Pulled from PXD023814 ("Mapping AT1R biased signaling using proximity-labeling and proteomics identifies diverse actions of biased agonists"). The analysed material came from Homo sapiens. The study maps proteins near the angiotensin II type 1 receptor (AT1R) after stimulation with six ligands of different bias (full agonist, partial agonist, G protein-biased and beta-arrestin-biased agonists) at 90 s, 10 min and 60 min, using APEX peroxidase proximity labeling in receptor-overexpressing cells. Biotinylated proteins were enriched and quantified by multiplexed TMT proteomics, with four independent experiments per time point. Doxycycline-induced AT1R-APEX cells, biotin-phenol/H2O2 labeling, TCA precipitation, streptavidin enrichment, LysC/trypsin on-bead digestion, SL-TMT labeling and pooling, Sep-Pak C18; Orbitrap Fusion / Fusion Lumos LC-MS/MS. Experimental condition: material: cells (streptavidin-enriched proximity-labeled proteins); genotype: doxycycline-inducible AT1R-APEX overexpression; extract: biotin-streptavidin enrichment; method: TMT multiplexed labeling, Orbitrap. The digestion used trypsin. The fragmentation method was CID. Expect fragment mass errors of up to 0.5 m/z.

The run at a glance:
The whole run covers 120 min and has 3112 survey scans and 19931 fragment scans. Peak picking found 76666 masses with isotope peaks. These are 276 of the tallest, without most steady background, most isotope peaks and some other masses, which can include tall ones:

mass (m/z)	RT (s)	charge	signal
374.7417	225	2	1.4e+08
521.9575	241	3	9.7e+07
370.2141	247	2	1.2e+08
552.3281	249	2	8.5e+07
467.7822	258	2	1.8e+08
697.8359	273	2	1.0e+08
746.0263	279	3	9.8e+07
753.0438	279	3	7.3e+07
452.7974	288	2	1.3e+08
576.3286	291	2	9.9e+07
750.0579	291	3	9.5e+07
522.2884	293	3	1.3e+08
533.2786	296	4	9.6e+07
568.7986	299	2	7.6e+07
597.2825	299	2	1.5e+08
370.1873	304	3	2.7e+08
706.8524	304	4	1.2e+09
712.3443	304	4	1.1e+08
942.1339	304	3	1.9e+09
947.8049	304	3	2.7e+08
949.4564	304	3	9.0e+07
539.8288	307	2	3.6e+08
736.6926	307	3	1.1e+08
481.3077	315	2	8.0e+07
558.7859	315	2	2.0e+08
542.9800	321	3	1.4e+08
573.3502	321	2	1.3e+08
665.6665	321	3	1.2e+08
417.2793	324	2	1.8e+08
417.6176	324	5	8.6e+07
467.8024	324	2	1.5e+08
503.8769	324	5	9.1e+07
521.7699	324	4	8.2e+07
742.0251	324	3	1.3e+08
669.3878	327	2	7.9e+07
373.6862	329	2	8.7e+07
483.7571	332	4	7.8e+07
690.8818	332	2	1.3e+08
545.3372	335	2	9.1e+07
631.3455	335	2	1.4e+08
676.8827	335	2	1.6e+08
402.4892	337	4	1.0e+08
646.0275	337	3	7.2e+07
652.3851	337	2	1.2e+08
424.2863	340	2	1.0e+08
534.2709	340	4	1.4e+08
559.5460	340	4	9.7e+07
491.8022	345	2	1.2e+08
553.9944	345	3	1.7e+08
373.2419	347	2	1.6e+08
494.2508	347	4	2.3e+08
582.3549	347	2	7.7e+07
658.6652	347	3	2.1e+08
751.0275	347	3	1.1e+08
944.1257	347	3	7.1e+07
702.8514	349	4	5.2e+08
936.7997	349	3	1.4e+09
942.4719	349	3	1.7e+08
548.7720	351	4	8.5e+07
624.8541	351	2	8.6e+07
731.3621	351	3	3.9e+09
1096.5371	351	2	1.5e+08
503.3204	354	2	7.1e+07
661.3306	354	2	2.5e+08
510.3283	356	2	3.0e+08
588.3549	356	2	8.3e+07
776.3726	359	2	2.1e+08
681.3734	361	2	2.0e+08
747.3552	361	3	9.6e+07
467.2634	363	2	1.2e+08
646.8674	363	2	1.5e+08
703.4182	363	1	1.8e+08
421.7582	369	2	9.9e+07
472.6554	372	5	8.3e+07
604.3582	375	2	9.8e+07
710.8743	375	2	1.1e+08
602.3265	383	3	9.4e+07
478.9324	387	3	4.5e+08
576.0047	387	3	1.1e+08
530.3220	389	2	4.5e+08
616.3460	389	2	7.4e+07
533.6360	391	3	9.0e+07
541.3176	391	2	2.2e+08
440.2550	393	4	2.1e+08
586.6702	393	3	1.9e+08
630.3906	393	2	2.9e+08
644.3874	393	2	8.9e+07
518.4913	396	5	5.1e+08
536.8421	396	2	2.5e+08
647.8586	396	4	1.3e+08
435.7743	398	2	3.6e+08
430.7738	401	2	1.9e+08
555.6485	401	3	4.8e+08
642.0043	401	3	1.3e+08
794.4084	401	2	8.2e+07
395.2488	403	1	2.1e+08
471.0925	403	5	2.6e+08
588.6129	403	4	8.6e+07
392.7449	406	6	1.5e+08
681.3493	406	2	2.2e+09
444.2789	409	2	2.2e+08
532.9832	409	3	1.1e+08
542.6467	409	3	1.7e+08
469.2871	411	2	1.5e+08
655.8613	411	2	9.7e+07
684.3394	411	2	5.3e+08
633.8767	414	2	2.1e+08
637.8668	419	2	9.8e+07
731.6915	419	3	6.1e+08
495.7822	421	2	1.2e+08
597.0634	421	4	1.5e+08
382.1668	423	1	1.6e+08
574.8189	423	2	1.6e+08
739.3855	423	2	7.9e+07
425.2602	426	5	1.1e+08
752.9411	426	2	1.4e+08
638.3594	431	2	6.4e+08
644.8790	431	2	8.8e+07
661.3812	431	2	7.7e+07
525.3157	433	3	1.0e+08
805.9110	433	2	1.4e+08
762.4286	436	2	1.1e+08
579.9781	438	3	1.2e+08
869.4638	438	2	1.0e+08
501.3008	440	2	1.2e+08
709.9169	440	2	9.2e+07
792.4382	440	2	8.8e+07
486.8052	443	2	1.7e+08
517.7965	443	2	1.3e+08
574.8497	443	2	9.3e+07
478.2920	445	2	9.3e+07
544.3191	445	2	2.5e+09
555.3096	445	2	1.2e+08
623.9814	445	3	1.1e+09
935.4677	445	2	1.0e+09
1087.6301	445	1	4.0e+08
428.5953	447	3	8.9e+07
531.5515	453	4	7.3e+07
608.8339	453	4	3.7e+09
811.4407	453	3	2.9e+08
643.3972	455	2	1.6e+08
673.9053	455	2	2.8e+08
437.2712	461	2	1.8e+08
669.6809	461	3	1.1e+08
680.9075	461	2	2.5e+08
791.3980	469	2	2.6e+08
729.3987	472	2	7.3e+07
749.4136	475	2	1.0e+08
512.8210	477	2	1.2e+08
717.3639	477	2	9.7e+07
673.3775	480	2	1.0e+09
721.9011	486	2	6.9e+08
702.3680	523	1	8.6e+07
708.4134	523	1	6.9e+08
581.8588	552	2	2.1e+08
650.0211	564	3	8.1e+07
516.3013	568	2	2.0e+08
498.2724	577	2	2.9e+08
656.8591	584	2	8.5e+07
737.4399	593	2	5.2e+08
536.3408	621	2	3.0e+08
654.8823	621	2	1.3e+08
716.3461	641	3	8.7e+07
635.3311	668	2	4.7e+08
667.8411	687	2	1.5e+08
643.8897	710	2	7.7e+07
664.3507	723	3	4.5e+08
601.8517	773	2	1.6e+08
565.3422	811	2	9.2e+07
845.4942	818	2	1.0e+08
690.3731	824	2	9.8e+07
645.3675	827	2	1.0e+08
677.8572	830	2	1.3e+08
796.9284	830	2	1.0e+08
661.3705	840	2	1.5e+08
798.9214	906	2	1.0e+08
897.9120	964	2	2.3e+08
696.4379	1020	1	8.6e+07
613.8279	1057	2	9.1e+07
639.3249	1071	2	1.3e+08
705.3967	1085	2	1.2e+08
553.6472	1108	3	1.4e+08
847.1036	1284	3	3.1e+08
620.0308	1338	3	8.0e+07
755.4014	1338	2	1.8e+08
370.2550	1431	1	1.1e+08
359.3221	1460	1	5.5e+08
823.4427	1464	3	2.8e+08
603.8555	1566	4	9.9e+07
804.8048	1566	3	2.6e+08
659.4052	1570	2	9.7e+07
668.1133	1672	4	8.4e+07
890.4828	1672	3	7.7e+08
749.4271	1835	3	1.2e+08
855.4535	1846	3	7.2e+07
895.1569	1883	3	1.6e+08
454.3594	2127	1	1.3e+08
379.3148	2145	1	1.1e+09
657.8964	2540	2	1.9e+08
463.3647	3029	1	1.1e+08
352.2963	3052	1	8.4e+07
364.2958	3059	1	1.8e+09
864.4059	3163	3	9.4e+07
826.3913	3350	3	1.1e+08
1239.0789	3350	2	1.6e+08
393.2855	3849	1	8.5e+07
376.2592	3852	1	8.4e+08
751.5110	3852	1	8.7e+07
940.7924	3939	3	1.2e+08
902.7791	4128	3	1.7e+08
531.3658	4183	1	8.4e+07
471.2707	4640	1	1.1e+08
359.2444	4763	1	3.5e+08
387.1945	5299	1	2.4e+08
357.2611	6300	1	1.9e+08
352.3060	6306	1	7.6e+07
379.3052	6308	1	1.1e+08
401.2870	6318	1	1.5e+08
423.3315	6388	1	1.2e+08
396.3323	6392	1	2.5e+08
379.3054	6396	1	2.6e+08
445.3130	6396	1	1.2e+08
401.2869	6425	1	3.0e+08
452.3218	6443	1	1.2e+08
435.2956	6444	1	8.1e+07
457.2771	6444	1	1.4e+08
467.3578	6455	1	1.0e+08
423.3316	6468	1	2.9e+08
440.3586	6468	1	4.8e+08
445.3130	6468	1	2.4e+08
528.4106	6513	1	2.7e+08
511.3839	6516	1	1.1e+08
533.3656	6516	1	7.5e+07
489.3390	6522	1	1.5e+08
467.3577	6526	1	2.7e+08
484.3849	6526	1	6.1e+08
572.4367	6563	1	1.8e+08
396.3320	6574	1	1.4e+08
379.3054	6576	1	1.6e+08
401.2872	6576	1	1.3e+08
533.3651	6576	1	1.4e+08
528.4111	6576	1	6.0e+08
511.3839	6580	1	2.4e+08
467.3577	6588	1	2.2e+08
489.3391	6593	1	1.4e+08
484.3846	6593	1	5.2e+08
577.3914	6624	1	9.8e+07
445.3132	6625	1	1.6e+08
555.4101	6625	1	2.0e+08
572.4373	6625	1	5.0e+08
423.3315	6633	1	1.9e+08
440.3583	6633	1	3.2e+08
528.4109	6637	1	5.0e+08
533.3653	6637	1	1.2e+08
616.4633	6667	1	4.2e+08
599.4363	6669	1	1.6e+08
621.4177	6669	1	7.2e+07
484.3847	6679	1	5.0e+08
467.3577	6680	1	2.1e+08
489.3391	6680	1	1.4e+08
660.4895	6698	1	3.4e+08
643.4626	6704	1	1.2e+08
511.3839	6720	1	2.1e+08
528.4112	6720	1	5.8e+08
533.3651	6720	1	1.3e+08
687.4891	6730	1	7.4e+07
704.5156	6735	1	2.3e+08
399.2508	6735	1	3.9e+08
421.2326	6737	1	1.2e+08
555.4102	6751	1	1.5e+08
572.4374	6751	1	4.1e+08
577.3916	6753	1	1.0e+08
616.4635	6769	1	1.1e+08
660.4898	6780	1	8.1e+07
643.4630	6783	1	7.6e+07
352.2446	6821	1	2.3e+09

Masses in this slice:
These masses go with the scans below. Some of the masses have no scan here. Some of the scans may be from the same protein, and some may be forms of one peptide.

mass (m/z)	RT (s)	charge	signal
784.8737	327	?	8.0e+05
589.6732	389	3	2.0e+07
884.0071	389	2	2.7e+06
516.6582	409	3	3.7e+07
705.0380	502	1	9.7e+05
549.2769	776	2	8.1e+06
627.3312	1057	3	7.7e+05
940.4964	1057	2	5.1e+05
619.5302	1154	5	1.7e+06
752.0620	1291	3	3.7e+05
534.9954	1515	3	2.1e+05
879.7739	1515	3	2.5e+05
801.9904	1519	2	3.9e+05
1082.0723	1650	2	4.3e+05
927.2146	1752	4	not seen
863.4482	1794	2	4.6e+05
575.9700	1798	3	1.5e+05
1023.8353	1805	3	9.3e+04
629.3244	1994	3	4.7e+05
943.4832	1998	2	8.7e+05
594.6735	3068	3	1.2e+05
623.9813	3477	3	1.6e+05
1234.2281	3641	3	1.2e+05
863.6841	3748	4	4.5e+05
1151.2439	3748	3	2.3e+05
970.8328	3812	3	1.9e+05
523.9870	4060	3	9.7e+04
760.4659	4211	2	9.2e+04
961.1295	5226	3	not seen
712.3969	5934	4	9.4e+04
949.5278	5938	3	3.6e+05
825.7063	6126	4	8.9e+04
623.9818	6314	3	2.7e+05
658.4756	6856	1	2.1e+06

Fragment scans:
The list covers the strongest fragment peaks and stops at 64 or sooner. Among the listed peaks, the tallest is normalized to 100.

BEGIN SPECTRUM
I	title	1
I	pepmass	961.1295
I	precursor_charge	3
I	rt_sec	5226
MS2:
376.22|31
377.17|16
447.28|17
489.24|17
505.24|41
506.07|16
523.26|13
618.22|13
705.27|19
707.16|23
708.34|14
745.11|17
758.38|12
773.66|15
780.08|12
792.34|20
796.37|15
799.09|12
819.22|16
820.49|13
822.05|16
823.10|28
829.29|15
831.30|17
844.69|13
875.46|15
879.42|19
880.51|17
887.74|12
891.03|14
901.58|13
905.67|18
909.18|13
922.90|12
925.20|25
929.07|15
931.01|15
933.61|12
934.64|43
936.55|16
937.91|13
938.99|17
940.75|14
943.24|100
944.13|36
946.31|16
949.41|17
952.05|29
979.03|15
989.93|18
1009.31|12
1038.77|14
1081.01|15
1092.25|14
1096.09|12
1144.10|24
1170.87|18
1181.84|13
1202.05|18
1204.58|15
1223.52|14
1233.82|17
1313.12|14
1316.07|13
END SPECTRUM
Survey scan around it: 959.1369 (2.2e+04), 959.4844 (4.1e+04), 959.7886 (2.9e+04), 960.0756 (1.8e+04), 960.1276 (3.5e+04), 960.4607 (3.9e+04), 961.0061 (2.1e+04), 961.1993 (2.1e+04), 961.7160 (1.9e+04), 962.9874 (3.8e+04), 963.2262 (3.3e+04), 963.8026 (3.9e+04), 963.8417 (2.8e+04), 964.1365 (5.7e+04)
Suggested sequence: no reliable match

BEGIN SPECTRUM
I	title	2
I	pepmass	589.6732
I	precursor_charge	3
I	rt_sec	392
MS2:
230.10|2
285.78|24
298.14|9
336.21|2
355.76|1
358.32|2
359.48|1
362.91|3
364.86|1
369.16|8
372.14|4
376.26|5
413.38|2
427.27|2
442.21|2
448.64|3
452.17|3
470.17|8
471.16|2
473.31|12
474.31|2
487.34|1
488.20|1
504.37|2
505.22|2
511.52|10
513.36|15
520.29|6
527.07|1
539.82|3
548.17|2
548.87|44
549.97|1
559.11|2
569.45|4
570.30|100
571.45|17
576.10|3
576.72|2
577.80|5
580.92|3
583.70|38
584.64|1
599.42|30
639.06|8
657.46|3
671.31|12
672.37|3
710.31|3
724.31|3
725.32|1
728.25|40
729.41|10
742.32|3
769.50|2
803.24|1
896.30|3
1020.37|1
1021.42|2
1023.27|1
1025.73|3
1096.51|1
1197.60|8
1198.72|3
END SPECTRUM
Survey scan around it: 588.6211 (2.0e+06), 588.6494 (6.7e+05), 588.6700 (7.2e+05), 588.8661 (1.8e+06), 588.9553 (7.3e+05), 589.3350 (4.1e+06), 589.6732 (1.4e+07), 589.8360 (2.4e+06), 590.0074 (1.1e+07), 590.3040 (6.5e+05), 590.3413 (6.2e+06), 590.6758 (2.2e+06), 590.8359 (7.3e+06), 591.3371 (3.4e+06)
Suggested sequence: [+229.1629]-AAPSTAPAEATPPK[+229.1629] [0.99]
What each peak is: {"376.26": "y1", "473.31": "y2", "570.30": "y3", "285.78": "y3^2+", "671.31": "y4", "336.21": "y4^2+", "742.32": "y5", "520.29": "y8^2+", "372.14": "b2", "657.46": "b5", "728.25": "b6", "413.38": "b7^2+", "448.64": "b8^2+", "513.36": "b9^2+", "1096.51": "b10", "548.87": "b10^2+", "1197.60": "b11", "599.42": "b11^2+", "724.31": "y5-18", "511.52": "y8-18^2+", "710.31": "b6-18", "539.82": "b10-18^2+", "639.06": "b12-18^2+", "583.70": "parent-18^3+", "474.31": "y2 13C", "571.45": "y3 13C", "672.37": "y4 13C", "725.32": "y5-18 13C", "729.41": "b6 13C", "1198.72": "b11 13C"}

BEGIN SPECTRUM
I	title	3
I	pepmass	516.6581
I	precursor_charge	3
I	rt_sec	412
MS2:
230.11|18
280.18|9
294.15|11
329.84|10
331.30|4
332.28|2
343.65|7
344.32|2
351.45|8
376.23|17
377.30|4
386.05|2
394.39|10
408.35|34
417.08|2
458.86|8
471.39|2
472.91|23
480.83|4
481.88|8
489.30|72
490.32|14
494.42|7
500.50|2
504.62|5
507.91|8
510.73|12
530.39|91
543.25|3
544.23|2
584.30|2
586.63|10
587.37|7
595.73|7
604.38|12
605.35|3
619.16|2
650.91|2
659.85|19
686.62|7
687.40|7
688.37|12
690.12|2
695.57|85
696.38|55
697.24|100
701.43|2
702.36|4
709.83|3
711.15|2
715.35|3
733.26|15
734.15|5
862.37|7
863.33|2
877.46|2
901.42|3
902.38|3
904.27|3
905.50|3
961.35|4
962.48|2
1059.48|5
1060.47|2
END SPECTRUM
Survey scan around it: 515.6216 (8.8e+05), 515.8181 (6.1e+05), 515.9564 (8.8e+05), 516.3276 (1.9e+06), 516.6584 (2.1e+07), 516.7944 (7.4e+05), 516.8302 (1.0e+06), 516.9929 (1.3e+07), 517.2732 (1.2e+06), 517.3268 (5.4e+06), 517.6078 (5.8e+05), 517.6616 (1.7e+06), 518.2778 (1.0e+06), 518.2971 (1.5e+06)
Suggested sequence: [+229.1629]-K[+229.1629]VEEDLK[+229.1629] [0.99]
What each peak is: {"376.23": "y1", "489.30": "y2", "604.38": "y3", "733.26": "y4", "862.37": "y5", "587.37": "b1", "294.15": "b1^2+", "408.35": "b3^2+", "472.91": "b4^2+", "1059.48": "b5", "530.39": "b5^2+", "586.63": "b6^2+", "715.35": "y4-18", "510.73": "parent-18^3+", "377.30": "y1 13C", "490.32": "y2 13C", "605.35": "y3 13C", "734.15": "y4 13C", "863.33": "y5 13C", "1060.47": "b5 13C"}

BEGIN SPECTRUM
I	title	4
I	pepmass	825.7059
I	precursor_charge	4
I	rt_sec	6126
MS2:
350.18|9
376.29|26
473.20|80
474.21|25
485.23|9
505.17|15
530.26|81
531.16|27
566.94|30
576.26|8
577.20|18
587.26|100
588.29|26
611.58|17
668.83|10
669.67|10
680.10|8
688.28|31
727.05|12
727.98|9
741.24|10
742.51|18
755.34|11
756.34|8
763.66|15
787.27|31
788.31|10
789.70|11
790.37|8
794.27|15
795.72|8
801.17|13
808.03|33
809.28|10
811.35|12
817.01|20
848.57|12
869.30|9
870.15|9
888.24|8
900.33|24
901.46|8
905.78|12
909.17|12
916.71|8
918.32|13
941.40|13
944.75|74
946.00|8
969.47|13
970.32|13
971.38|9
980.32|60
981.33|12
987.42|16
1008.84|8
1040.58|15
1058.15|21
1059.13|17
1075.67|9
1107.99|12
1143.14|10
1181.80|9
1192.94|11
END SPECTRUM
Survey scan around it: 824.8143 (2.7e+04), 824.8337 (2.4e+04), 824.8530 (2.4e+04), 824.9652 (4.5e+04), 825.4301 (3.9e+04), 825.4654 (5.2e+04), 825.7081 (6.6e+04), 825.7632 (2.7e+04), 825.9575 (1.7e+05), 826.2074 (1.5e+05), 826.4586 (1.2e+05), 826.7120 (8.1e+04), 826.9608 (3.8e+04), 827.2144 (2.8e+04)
Suggested sequence: unknown

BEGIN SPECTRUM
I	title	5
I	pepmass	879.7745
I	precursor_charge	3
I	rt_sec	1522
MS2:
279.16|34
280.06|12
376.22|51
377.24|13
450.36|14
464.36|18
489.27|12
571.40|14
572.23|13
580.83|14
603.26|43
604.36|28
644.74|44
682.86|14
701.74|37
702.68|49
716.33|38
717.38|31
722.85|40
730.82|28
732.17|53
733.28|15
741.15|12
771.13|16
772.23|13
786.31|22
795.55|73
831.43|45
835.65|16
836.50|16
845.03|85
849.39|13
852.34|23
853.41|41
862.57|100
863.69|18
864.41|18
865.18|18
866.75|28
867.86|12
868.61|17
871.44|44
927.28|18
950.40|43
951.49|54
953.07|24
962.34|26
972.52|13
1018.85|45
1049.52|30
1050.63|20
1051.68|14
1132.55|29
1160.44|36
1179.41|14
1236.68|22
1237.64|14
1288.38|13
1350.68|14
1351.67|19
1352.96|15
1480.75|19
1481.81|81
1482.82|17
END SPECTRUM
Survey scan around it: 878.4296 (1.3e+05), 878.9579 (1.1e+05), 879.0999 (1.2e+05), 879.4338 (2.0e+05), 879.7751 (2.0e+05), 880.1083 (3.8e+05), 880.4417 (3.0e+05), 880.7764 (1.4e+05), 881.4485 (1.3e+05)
Suggested sequence: [+229.1629]-C[+57.0215]EHDGVMTGAN[+0.9840]GEVSFINIK[+229.1629] [0.45] or [+229.1629]-C[+57.0215]EHDGVMTGANGEVSFIN[+0.9840]IK[+229.1629] [0.40] or none of these [0.15]
What each peak is for the first candidate: {"376.22": "y1", "489.27": "y2", "603.26": "y3", "716.33": "y4", "950.40": "y6", "1049.52": "y7", "1350.68": "y10", "771.13": "b4", "927.28": "b6", "464.36": "b6^2+", "644.74": "b10^2+", "701.74": "b11^2+", "377.24": "y1 13C", "1050.63": "y7 13C"}

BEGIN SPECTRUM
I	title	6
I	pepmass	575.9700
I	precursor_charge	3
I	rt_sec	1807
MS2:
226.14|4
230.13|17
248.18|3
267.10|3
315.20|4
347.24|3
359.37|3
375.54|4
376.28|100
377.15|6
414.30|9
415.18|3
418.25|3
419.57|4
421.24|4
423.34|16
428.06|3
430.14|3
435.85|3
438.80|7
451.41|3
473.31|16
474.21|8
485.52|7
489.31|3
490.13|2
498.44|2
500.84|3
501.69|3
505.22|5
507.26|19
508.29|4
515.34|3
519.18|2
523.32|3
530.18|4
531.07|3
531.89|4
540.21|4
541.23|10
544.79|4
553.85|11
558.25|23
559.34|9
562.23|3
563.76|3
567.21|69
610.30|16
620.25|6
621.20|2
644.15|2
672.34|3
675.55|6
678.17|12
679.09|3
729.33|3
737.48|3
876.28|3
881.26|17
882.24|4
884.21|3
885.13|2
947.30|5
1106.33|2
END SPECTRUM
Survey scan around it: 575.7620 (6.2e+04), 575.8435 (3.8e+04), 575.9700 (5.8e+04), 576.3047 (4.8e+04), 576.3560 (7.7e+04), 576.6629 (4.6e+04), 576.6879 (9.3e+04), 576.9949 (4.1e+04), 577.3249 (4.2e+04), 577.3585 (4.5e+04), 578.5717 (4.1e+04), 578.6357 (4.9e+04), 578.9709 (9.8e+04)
Suggested sequence: [+229.1629]-EEMDFPQLMK[+229.1629] [0.99]
What each peak is: {"376.28": "y1", "507.26": "y2", "423.34": "y5^2+", "881.26": "b5", "1106.33": "b7", "553.85": "b7^2+", "610.30": "b8^2+", "377.15": "y1 13C", "508.29": "y2 13C", "882.24": "b5 13C"}

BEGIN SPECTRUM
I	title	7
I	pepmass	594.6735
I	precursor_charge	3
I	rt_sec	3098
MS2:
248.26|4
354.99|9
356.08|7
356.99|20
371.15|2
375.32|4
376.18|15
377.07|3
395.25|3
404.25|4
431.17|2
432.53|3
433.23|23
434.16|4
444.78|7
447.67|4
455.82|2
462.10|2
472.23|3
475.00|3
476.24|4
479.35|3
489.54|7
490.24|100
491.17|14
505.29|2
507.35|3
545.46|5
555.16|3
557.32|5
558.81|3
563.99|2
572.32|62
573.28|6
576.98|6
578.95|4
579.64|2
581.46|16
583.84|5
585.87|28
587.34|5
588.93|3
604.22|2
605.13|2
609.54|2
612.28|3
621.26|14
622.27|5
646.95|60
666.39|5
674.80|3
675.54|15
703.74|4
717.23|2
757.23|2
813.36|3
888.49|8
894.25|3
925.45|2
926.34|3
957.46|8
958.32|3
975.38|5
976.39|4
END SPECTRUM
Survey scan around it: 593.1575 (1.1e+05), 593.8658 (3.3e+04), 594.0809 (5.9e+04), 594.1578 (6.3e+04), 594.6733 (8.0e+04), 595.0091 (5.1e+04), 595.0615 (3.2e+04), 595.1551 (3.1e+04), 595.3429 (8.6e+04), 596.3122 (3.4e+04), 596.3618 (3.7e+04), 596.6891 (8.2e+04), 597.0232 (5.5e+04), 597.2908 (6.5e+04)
Suggested sequence: [+229.1629]-MILSTISWMGGK[+229.1629] [0.99]
What each peak is: {"376.18": "y1", "433.23": "y2", "490.24": "y3", "621.26": "y4", "447.67": "y6^2+", "587.34": "b3", "888.49": "b6", "581.46": "b8^2+", "646.95": "b9^2+", "675.54": "b10^2+", "472.23": "y3-18", "604.22": "y4-17", "957.46": "b7-18", "572.32": "b8-18^2+", "377.07": "y1 13C", "434.16": "y2 13C", "491.17": "y3 13C", "622.27": "y4 13C", "958.32": "b7-18 13C"}

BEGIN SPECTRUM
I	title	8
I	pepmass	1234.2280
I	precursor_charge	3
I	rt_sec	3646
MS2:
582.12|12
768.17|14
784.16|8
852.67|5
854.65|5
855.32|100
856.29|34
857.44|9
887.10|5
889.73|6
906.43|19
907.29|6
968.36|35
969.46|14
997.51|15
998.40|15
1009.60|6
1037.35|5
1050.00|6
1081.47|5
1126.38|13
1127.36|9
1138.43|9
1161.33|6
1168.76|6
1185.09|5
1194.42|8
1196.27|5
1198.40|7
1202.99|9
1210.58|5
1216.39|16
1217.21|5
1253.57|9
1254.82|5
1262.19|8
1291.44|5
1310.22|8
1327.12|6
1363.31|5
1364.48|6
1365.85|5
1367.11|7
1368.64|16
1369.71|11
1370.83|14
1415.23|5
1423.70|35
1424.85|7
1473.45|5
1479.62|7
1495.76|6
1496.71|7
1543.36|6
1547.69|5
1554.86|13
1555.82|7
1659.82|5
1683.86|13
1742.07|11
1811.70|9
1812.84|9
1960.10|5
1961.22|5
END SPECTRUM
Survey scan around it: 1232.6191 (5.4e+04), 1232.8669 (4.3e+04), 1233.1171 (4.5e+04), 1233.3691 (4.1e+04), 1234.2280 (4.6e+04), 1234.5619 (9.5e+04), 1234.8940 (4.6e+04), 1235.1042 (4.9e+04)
Suggested sequence: [+229.1629]-YIYDNVENQWQEFDMNQDGLISWDEYR at M+1 [0.75] or [+229.1629]-YIYDNVENQWQEFDMN[+0.9840]QDGLISWDEYR [0.15]
What each peak is for the first candidate: {"582.12": "y4", "768.17": "y5", "855.32": "y6", "968.36": "y7", "1081.47": "y8", "1138.43": "y9", "1253.57": "y10", "1495.76": "y12", "1009.60": "y16^2+", "784.16": "b4", "997.51": "b6", "1126.38": "b7", "1368.64": "b9", "1554.86": "b10", "1811.70": "b12", "906.43": "b12^2+", "1037.35": "b14^2+", "1310.22": "b19^2+", "1364.48": "y11-17", "856.29": "y6 13C", "969.46": "y7 13C", "1127.36": "b7 13C", "1369.71": "b9 13C", "1555.82": "b10 13C", "1812.84": "b12 13C"}

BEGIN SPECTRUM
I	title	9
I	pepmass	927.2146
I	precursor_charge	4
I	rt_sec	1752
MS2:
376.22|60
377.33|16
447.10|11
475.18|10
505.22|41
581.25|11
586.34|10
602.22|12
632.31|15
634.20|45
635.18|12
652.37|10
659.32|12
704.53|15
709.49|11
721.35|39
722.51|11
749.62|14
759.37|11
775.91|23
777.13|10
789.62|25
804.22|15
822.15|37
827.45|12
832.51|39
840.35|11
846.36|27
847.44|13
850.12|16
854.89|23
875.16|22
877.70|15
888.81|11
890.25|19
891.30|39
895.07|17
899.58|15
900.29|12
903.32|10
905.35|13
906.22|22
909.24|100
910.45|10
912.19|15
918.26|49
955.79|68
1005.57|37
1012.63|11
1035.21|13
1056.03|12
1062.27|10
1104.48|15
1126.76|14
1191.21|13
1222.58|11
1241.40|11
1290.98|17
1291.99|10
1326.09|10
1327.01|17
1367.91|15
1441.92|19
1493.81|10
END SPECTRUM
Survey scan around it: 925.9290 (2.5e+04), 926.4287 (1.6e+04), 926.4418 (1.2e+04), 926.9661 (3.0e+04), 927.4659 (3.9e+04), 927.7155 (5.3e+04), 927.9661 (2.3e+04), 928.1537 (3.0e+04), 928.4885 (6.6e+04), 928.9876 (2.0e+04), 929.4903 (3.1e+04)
Suggested sequence: [+229.1629]-HPVTGQPSQDNC[+57.0215]IFVVNEQTVATMTSEEK[+229.1629] at M+1 [0.80] or [+229.1629]-HPVTGQPSQDN[+0.9840]C[+57.0215]IFVVNEQTVATMTSEEK[+229.1629] [0.10] or [+229.1629]-HPVTGQPSQDNC[+57.0215]IFVVN[+0.9840]EQTVATMTSEEK[+229.1629] [0.05]
What each peak is for the first candidate: {"376.22": "y1", "505.22": "y2", "634.20": "y3", "581.25": "b9^2+", "775.91": "b12^2+", "832.51": "b13^2+", "906.22": "b14^2+", "955.79": "b15^2+", "1062.27": "b17^2+", "1126.76": "b18^2+", "1326.09": "b22^2+", "1012.63": "y16-18^2+", "721.35": "y4 or b5", "377.33": "y1 13C", "635.18": "y3 13C"}

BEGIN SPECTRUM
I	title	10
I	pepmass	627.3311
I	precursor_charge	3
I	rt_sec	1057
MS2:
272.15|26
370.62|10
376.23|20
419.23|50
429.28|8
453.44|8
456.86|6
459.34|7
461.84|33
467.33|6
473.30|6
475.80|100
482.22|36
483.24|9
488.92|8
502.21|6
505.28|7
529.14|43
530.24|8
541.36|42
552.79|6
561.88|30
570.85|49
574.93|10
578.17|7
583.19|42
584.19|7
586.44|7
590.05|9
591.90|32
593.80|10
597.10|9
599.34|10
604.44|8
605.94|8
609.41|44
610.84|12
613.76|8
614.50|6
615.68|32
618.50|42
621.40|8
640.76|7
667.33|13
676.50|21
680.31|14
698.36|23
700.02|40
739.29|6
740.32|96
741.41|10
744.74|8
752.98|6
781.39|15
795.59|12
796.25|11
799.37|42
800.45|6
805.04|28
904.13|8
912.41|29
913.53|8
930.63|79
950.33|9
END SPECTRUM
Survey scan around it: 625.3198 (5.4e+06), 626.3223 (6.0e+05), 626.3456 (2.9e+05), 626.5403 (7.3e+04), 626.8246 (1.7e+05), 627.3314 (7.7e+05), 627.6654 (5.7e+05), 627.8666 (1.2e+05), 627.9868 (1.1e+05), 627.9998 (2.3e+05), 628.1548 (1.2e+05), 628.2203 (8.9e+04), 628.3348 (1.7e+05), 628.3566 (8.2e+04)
Suggested sequence: [+229.1629]-SPDPNPIMTDTPIPR [0.99]
What each peak is: {"272.15": "y2", "482.22": "y4", "583.19": "y5", "698.36": "y6", "799.37": "y7", "570.85": "y10^2+", "676.50": "y12^2+", "529.14": "b3", "740.32": "b5", "950.33": "b7", "475.80": "b7^2+", "541.36": "b8^2+", "591.90": "b9^2+", "700.02": "b11^2+", "805.04": "b13^2+", "680.31": "y6-18", "781.39": "y7-18", "912.41": "y8-18", "561.88": "y10-18^2+", "667.33": "y12-18^2+", "739.29": "b12-18^2+", "483.24": "y4 13C", "530.24": "b3 13C", "584.19": "y5 13C", "741.41": "b5 13C", "800.45": "y7 13C", "913.53": "y8-18 13C"}

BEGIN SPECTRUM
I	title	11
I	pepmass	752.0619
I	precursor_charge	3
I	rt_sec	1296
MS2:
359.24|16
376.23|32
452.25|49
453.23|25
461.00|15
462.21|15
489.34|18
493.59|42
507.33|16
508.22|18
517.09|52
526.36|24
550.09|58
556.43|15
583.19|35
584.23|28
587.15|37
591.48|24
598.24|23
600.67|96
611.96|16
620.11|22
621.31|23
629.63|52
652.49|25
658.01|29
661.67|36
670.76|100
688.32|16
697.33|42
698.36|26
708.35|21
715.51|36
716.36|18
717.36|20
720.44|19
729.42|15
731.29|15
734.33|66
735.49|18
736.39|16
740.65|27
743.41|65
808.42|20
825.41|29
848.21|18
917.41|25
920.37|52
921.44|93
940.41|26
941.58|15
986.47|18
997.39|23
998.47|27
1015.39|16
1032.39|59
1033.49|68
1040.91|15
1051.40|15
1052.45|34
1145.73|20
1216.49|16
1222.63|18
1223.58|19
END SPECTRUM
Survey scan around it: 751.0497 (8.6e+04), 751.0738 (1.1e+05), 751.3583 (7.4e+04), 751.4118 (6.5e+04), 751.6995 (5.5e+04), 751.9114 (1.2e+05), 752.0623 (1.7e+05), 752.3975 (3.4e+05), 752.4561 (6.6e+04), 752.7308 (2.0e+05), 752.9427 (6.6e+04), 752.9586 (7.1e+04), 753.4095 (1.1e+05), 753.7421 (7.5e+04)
Suggested sequence: [+229.1629]-APSIVQDGPQPSSGLEGMVR [0.90]
What each peak is: {"848.21": "y8", "1032.39": "y10", "517.09": "y10^2+", "629.63": "y12^2+", "658.01": "y13^2+", "715.51": "y14^2+", "598.24": "b4", "697.33": "b5", "825.41": "b6", "940.41": "b7", "997.39": "b8", "1222.63": "b10", "611.96": "b10^2+", "1040.91": "b19^2+", "917.41": "y9-18", "808.42": "b6-17", "941.58": "b7 13C"}

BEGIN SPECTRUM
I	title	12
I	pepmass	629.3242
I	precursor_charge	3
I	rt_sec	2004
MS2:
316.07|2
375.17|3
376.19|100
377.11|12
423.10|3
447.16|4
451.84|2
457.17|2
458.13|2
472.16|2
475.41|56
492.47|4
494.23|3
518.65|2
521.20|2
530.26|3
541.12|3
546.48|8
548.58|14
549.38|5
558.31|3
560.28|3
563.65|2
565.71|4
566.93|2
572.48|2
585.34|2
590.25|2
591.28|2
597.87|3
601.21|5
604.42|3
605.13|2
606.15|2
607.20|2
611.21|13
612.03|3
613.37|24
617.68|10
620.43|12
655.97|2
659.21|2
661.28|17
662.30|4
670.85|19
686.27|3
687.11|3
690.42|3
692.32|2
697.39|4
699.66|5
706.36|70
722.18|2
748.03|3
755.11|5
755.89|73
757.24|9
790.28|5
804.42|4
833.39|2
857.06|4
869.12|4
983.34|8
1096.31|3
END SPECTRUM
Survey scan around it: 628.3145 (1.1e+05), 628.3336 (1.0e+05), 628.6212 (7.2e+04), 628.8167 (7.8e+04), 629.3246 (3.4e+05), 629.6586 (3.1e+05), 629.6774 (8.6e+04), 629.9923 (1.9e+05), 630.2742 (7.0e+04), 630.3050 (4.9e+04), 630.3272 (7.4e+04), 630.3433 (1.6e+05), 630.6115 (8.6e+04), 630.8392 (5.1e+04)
Suggested sequence: [+229.1629]-DFDDFNLEDAVK[+229.1629] [0.99]
What each peak is: {"376.19": "y1", "475.41": "y2", "661.28": "y4", "790.28": "y5", "722.18": "b4", "983.34": "b6", "1096.31": "b7", "548.58": "b7^2+", "613.37": "b8^2+", "670.85": "b9^2+", "706.36": "b10^2+", "755.89": "b11^2+", "377.11": "y1 13C", "662.30": "y4 13C"}

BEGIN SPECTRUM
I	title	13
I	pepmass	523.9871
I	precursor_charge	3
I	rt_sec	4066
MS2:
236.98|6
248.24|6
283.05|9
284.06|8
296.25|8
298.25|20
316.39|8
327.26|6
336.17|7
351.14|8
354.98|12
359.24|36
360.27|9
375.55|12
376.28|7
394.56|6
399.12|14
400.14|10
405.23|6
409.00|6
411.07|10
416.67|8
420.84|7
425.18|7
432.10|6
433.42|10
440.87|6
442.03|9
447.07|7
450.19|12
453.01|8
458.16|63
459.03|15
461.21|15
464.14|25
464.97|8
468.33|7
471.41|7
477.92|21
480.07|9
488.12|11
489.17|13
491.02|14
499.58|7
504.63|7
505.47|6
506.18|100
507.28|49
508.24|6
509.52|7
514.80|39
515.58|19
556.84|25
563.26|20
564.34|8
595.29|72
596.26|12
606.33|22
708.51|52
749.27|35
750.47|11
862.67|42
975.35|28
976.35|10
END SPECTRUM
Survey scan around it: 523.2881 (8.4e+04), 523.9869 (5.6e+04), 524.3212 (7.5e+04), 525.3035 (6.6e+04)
Suggested sequence: [+229.1629]-GLYWLLHVIAR [0.99]
What each peak is: {"359.24": "y3", "458.16": "y4", "595.29": "y5", "298.25": "y5^2+", "708.51": "y6", "354.98": "y6^2+", "411.07": "y7^2+", "563.26": "b3", "749.27": "b4", "862.67": "b5", "975.35": "b6", "488.12": "b6^2+", "556.84": "b7^2+", "606.33": "b8^2+", "360.27": "y3 13C", "459.03": "y4 13C", "564.34": "b3 13C", "596.26": "y5 13C", "976.35": "b6 13C"}

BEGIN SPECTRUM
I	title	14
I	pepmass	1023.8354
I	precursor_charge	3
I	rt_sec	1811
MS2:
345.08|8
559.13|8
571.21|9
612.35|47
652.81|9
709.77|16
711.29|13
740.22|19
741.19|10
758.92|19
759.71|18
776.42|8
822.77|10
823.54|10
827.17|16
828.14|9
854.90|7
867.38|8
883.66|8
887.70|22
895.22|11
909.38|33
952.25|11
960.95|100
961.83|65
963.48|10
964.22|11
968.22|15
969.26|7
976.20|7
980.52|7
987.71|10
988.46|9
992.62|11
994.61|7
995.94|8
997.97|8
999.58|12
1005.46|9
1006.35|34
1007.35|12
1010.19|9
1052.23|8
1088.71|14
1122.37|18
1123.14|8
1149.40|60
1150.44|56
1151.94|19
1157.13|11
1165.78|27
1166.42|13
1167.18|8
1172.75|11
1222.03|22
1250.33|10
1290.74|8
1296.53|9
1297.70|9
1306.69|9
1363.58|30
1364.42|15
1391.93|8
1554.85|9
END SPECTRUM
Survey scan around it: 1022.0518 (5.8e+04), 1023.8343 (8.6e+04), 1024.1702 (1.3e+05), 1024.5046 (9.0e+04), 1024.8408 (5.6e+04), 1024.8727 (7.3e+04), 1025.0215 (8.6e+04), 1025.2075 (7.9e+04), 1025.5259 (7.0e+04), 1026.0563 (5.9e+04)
Suggested sequence: [+229.1629]-VSGDYGHPVYIVQEM[+15.9949]PPQSPANIYY [0.99]
What each peak is: {"345.08": "y2", "740.22": "y6", "827.17": "y7", "1052.23": "y9", "1149.40": "y10", "1296.53": "y11", "652.81": "b10^2+", "758.92": "b12^2+", "822.77": "b13^2+", "887.70": "b14^2+", "960.95": "b15^2+", "1165.78": "b19^2+", "1306.69": "b22^2+", "1363.58": "b23^2+", "1297.70": "b22-18^2+", "1122.37": "b18^2+ or y19-18^2+", "741.19": "y6 13C", "828.14": "y7 13C"}

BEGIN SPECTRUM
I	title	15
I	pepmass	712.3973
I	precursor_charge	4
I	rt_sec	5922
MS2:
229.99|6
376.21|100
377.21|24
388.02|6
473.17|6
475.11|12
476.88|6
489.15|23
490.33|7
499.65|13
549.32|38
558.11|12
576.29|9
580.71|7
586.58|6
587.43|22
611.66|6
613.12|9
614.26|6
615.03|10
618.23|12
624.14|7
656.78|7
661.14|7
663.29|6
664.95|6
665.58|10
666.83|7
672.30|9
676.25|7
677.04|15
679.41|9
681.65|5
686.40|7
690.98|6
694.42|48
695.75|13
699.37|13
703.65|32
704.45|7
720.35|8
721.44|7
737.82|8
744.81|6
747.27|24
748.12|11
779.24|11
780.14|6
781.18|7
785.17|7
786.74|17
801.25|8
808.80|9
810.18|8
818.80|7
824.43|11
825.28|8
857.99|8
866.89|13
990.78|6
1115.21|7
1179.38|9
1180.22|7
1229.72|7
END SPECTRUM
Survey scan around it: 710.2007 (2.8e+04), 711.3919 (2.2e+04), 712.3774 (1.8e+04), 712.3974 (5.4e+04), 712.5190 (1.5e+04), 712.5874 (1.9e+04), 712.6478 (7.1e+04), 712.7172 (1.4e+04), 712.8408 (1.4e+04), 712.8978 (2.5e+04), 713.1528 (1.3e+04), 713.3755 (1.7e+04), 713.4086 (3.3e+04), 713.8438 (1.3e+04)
Suggested sequence: [+229.1629]-TEDLIQSVLTEVEAQTIEELK[+229.1629] [0.90]
What each peak is: {"376.21": "y1", "489.15": "y2", "618.23": "y3", "747.27": "y4", "580.71": "y8^2+", "694.42": "y10^2+", "866.89": "y13^2+", "801.25": "b5", "665.58": "b10^2+", "779.24": "b12^2+", "1179.38": "b19^2+", "377.21": "y1 13C", "490.33": "y2 13C", "748.12": "y4 13C"}

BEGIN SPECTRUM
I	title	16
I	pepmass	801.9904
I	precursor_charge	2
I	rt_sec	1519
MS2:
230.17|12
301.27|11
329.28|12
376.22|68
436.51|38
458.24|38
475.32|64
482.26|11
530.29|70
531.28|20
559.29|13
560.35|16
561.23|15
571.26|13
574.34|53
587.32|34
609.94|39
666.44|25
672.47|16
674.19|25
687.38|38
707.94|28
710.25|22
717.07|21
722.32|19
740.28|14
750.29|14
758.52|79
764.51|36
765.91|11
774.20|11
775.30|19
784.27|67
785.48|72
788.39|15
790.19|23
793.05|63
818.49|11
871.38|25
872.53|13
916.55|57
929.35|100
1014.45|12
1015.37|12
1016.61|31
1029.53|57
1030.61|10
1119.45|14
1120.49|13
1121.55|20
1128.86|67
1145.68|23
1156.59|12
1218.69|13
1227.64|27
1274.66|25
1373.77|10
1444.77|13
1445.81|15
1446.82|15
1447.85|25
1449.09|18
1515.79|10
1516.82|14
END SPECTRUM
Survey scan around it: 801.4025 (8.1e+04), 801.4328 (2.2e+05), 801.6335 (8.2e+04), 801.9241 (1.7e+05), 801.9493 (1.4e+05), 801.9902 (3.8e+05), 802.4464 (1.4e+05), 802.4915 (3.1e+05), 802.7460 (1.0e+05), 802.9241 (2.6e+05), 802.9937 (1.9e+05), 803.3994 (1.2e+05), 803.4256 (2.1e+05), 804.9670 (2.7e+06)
Suggested sequence: [+229.1629]-VEESELLVVK[+229.1629] [0.99]
What each peak is: {"376.22": "y1", "475.32": "y2", "574.34": "y3", "687.38": "y4", "1016.61": "y7", "1145.68": "y8", "1274.66": "y9", "329.28": "b1", "458.24": "b2", "587.32": "b3", "674.19": "b4", "916.55": "b6", "1029.53": "b7", "1227.64": "b9", "301.27": "a1", "559.29": "a3", "793.05": "parent-18^2+", "1030.61": "b7 13C"}

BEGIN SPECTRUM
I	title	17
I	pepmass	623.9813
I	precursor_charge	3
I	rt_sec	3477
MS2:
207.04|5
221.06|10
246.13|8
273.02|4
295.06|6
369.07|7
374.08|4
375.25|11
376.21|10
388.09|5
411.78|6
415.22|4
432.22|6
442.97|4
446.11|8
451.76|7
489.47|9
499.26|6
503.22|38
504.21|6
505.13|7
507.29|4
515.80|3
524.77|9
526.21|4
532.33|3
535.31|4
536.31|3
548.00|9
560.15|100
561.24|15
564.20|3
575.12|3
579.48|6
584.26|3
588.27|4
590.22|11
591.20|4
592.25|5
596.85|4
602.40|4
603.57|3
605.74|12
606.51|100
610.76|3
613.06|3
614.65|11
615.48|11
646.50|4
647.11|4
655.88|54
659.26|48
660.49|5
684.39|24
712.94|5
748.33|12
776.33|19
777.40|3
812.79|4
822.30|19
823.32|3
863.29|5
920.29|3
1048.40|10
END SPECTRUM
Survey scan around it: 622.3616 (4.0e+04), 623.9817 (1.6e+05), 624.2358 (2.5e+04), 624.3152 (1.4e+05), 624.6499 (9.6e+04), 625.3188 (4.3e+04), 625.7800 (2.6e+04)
Suggested sequence: [+229.1629]-YIQDLDAC[+57.0215]ETGTVR [0.90]
What each peak is: {"375.25": "y3", "432.22": "y4", "822.30": "y7", "411.78": "y7^2+", "489.47": "b6^2+", "1048.40": "b7", "524.77": "b7^2+", "748.33": "b11^2+", "415.22": "y4-17", "606.51": "a3", "823.32": "y7 13C"}

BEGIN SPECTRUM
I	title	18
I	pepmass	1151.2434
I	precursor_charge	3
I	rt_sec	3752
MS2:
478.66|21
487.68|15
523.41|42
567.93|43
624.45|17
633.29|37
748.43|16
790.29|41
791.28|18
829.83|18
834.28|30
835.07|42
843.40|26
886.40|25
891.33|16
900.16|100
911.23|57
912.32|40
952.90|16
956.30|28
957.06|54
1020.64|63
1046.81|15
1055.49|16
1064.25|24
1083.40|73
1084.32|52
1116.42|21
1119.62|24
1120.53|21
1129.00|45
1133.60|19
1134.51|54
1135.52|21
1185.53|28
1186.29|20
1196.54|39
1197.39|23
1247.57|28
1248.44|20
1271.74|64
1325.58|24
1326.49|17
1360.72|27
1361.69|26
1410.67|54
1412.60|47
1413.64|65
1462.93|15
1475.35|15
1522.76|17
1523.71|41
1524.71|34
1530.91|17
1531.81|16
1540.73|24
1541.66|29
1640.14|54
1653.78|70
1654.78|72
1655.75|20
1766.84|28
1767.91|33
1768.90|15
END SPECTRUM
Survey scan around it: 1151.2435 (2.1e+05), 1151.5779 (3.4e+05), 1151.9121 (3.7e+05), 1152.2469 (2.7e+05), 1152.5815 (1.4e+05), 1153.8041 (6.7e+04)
Suggested sequence: [+229.1629]-LTC[+57.0215]ADTTAALLTSHLLQSEIGDYDETLDR [0.99]
What each peak is: {"633.29": "y5", "748.43": "y6", "911.23": "y7", "1083.40": "y9", "1196.54": "y10", "1325.58": "y11", "1412.60": "y12", "1540.73": "y13", "1653.78": "y14", "1766.84": "y15", "952.90": "y16^2+", "1046.81": "y18^2+", "790.29": "b5", "891.33": "b6", "1134.51": "b9", "567.93": "b9^2+", "1247.57": "b10", "624.45": "b10^2+", "1360.72": "b11", "843.40": "b14^2+", "900.16": "b15^2+", "956.30": "b16^2+", "1020.64": "b17^2+", "1064.25": "b18^2+", "1129.00": "b19^2+", "1185.53": "b20^2+", "1410.67": "b24^2+", "1116.42": "b9-18", "1119.62": "b19-18^2+", "1055.49": "b18-17^2+ or b18-18^2+", "791.28": "b5 13C", "912.32": "y7 13C", "1084.32": "y9 13C", "1135.52": "b9 13C", "1197.39": "y10 13C", "1248.44": "b10 13C", "1326.49": "y11 13C", "1361.69": "b11 13C", "1654.78": "y14 13C", "1767.91": "y15 13C"}

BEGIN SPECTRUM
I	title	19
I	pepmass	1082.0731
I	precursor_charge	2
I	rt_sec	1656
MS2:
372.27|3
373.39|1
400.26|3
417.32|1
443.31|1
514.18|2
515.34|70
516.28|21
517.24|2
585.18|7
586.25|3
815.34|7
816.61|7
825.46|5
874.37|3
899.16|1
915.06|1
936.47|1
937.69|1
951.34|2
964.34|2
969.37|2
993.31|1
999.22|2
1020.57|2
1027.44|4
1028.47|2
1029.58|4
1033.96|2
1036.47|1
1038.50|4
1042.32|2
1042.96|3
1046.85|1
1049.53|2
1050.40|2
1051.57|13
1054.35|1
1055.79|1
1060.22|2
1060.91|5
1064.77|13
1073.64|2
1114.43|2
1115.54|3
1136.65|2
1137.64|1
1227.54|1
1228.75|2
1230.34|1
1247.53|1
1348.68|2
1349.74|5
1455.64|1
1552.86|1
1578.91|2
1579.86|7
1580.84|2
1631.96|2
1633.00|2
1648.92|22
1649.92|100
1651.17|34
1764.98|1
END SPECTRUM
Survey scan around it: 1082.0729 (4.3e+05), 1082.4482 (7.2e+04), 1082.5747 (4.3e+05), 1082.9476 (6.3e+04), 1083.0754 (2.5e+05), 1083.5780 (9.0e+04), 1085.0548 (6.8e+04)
Suggested sequence: [+229.1629]-GIDPPQVLSPDMVPPSER [0.90]
What each peak is: {"585.18": "y5", "815.34": "y7", "1027.44": "y9", "1114.43": "y10", "1648.92": "y15", "400.26": "b2", "515.34": "b3", "1049.53": "b8", "1136.65": "b9", "1348.68": "b11", "1578.91": "b13", "372.27": "a2", "516.28": "b3 13C", "586.25": "y5 13C", "1028.47": "y9 13C"}

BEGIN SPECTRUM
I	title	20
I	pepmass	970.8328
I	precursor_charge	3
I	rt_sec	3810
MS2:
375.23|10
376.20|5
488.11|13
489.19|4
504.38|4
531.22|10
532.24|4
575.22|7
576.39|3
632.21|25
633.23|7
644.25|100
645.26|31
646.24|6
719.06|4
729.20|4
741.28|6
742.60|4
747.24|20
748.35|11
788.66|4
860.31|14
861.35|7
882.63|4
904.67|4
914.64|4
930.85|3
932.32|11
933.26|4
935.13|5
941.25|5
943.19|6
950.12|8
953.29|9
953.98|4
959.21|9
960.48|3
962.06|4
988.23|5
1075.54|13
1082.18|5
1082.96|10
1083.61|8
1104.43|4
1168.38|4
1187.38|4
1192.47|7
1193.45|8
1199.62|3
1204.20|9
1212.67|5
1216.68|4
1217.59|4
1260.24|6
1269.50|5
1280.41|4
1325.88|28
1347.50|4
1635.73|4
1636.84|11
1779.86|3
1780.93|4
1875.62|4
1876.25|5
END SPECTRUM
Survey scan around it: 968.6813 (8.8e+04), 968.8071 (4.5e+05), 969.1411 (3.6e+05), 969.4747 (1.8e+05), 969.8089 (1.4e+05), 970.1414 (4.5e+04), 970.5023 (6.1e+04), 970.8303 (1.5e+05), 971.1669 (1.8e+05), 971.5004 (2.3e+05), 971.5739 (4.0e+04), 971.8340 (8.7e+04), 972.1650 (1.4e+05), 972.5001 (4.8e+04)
Suggested sequence: [+229.1629]-GLMLPPPPALEDDMESQLDGSLISR [0.99]
What each peak is: {"375.23": "y3", "488.11": "y4", "575.22": "y5", "632.21": "y6", "747.24": "y7", "860.31": "y8", "531.22": "b3", "644.25": "b4", "741.28": "b5", "1216.68": "b10", "962.06": "b16^2+", "1082.96": "b18^2+", "1168.38": "b20^2+", "729.20": "y7-18", "1187.38": "y11-17", "930.85": "y17-18^2+", "953.29": "b16-18^2+ or b16-17^2+", "1075.54": "y10 or a9", "489.19": "y4 13C", "532.24": "b3 13C", "576.39": "y5 13C", "633.23": "y6 13C", "645.26": "b4 13C", "748.35": "y7 13C", "861.35": "y8 13C", "1217.59": "b10 13C"}

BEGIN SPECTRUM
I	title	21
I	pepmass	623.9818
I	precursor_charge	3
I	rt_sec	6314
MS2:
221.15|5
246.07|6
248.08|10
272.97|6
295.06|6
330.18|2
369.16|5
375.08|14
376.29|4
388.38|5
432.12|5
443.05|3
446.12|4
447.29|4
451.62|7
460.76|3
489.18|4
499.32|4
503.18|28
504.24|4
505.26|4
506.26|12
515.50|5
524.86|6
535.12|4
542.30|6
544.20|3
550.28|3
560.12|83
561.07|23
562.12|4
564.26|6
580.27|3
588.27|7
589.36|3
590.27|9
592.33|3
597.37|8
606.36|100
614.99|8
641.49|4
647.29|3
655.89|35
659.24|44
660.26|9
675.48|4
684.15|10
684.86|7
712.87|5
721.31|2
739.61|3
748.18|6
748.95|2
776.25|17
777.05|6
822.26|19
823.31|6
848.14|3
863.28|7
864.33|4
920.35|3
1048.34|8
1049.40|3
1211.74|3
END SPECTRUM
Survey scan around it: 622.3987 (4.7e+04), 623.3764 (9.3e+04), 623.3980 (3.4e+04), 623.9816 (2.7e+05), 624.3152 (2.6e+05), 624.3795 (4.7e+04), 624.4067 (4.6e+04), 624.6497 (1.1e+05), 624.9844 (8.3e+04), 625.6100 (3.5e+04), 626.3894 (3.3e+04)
Same precursor as scan 17, but 47 min later. Recurring here: that scan's b7, b7^2+, y3, y4 and y7.
Suggested sequence: [+229.1629]-YIQDLDAC[+57.0215]ETGTVR [0.70] or none of these [0.30]
What each peak is: {"375.08": "y3", "432.12": "y4", "822.26": "y7", "506.26": "b2", "1048.34": "b7", "524.86": "b7^2+", "606.36": "a3", "823.31": "y7 13C", "1049.40": "b7 13C"}

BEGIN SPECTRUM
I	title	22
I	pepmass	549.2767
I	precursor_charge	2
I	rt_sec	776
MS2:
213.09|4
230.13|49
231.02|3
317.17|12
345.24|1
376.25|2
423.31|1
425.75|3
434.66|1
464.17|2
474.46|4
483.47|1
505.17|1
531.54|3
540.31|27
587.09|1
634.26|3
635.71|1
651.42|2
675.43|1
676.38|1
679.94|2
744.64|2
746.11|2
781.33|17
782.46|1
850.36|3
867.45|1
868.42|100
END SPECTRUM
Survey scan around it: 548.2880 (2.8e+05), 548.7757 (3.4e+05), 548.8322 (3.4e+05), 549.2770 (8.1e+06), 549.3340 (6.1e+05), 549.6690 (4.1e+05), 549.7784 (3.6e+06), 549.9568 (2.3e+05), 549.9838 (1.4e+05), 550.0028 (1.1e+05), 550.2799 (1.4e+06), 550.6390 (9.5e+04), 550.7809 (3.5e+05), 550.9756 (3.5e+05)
Suggested sequence: [+229.1629]-FQEFSPN [0.98]
What each peak is: {"230.13": "y2", "317.17": "y3", "634.26": "b3", "781.33": "b4", "868.42": "b5", "213.09": "y2-17", "850.36": "b5-18", "540.31": "parent-18^2+", "782.46": "b4 13C"}

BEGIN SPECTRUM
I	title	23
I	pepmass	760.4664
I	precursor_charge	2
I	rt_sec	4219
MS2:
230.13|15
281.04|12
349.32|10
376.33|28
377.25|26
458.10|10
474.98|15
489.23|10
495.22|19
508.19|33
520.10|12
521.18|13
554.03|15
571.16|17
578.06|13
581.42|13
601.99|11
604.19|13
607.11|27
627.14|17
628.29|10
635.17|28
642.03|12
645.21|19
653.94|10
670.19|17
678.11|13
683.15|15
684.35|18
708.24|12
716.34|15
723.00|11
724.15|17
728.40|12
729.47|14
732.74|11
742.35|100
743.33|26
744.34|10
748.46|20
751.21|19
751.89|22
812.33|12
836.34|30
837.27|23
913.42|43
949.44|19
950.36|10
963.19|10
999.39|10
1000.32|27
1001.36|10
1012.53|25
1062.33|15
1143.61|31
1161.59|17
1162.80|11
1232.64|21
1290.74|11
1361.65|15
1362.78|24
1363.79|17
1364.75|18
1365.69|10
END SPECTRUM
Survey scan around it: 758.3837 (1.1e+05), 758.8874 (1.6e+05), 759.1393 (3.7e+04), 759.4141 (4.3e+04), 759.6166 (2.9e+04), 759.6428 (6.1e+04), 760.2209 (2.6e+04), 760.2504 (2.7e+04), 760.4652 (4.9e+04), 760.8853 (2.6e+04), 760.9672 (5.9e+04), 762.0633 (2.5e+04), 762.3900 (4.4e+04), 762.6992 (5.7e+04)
Suggested sequence: [+229.1629]-FMVTQILVALR [0.99]
What each peak is: {"458.10": "y4", "571.16": "y5", "684.35": "y6", "812.33": "y7", "913.42": "y8", "1012.53": "y9", "1143.61": "y10", "508.19": "b2", "607.11": "b3", "708.24": "b4", "836.34": "b5", "949.44": "b6", "1161.59": "b8", "1232.64": "b9", "751.21": "parent-18^2+", "950.36": "b6 13C"}

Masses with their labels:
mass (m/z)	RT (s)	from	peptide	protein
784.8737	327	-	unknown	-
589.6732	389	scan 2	[+229.1629]-AAPSTAPAEATPPK[+229.1629]	BAG3
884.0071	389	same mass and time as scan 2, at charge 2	[+229.1629]-AAPSTAPAEATPPK[+229.1629]	BAG3
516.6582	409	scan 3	[+229.1629]-K[+229.1629]VEEDLK[+229.1629]	ST13 (or a close relative)
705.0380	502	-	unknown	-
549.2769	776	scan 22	[+229.1629]-FQEFSPN	EFNB2 (or a close relative)
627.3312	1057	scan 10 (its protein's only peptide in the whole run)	[+229.1629]-SPDPNPIMTDTPIPR	NEO1 (rests on one peptide)
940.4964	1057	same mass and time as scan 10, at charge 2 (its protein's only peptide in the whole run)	[+229.1629]-SPDPNPIMTDTPIPR	NEO1 (rests on one peptide)
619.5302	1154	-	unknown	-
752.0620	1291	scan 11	[+229.1629]-APSIVQDGPQPSSGLEGMVR	FARP2
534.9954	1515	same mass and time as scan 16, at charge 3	[+229.1629]-VEESELLVVK[+229.1629]	OBSL1
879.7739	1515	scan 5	[+229.1629]-C[+57.0215]EHDGVMTGAN[+0.9840]GEVSFINIK[+229.1629] (site uncertain)	EIF3D
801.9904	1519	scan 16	[+229.1629]-VEESELLVVK[+229.1629]	OBSL1
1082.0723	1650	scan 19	[+229.1629]-GIDPPQVLSPDMVPPSER	EPS15L1
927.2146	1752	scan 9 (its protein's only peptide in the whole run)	[+229.1629]-HPVTGQPSQDNC[+57.0215]IFVVNEQTVATMTSEEK[+229.1629] at M+1 (uncertain)	PLEKHA5 (rests on one peptide)
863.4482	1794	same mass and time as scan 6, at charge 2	[+229.1629]-EEMDFPQLMK[+229.1629]	EIF3D
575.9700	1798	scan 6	[+229.1629]-EEMDFPQLMK[+229.1629]	EIF3D
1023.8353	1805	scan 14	[+229.1629]-VSGDYGHPVYIVQEM[+15.9949]PPQSPANIYY	EFNB2 (or a close relative)
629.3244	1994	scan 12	[+229.1629]-DFDDFNLEDAVK[+229.1629]	CD99L2
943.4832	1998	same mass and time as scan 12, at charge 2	[+229.1629]-DFDDFNLEDAVK[+229.1629]	CD99L2
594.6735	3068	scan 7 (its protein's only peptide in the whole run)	[+229.1629]-MILSTISWMGGK[+229.1629]	TMEM30A (rests on one peptide)
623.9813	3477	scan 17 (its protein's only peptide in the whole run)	[+229.1629]-YIQDLDAC[+57.0215]ETGTVR	CPAMD8 (rests on one peptide)
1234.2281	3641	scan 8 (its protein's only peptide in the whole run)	[+229.1629]-YIYDNVENQWQEFDMNQDGLISWDEYR at M+1 (uncertain)	CALU (or a close relative) (rests on one peptide)
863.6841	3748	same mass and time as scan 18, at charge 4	[+229.1629]-LTC[+57.0215]ADTTAALLTSHLLQSEIGDYDETLDR	FARP2
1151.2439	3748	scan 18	[+229.1629]-LTC[+57.0215]ADTTAALLTSHLLQSEIGDYDETLDR	FARP2
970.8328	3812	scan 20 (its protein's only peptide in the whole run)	[+229.1629]-GLMLPPPPALEDDMESQLDGSLISR	NECTIN2 (rests on one peptide)
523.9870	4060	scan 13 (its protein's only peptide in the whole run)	[+229.1629]-GLYWLLHVIAR	ARL13B (rests on one peptide)
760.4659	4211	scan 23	[+229.1629]-FMVTQILVALR	PRKD3
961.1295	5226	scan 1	unknown	-
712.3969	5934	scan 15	[+229.1629]-TEDLIQSVLTEVEAQTIEELK[+229.1629]	PLCB1
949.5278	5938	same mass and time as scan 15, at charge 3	[+229.1629]-TEDLIQSVLTEVEAQTIEELK[+229.1629]	PLCB1
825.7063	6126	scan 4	unknown	-
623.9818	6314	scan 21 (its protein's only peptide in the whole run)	[+229.1629]-YIQDLDAC[+57.0215]ETGTVR (uncertain)	CPAMD8, if the peptide is right (rests on one peptide)
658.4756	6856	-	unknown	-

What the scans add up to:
- Scans 5 and 6: 2 peptides of Eukaryotic translation initiation factor 3 subunit D (EIF3D, O15371). These scans cover residues 172-181 and 375-394 of its 548 residues.
- Scans 11 and 18: 2 peptides of FERM, ARHGEF and pleckstrin domain-containing protein 2 (FARP2, O94887). These scans cover residues 153-181 and 1031-1050 of its 1054 residues.
- Scans 14 and 22: 2 peptides of Ephrin-B2 (EFNB2, P52799). These scans cover residues 114-120 and 307-331 of its 333 residues. Each could also come from a close relative.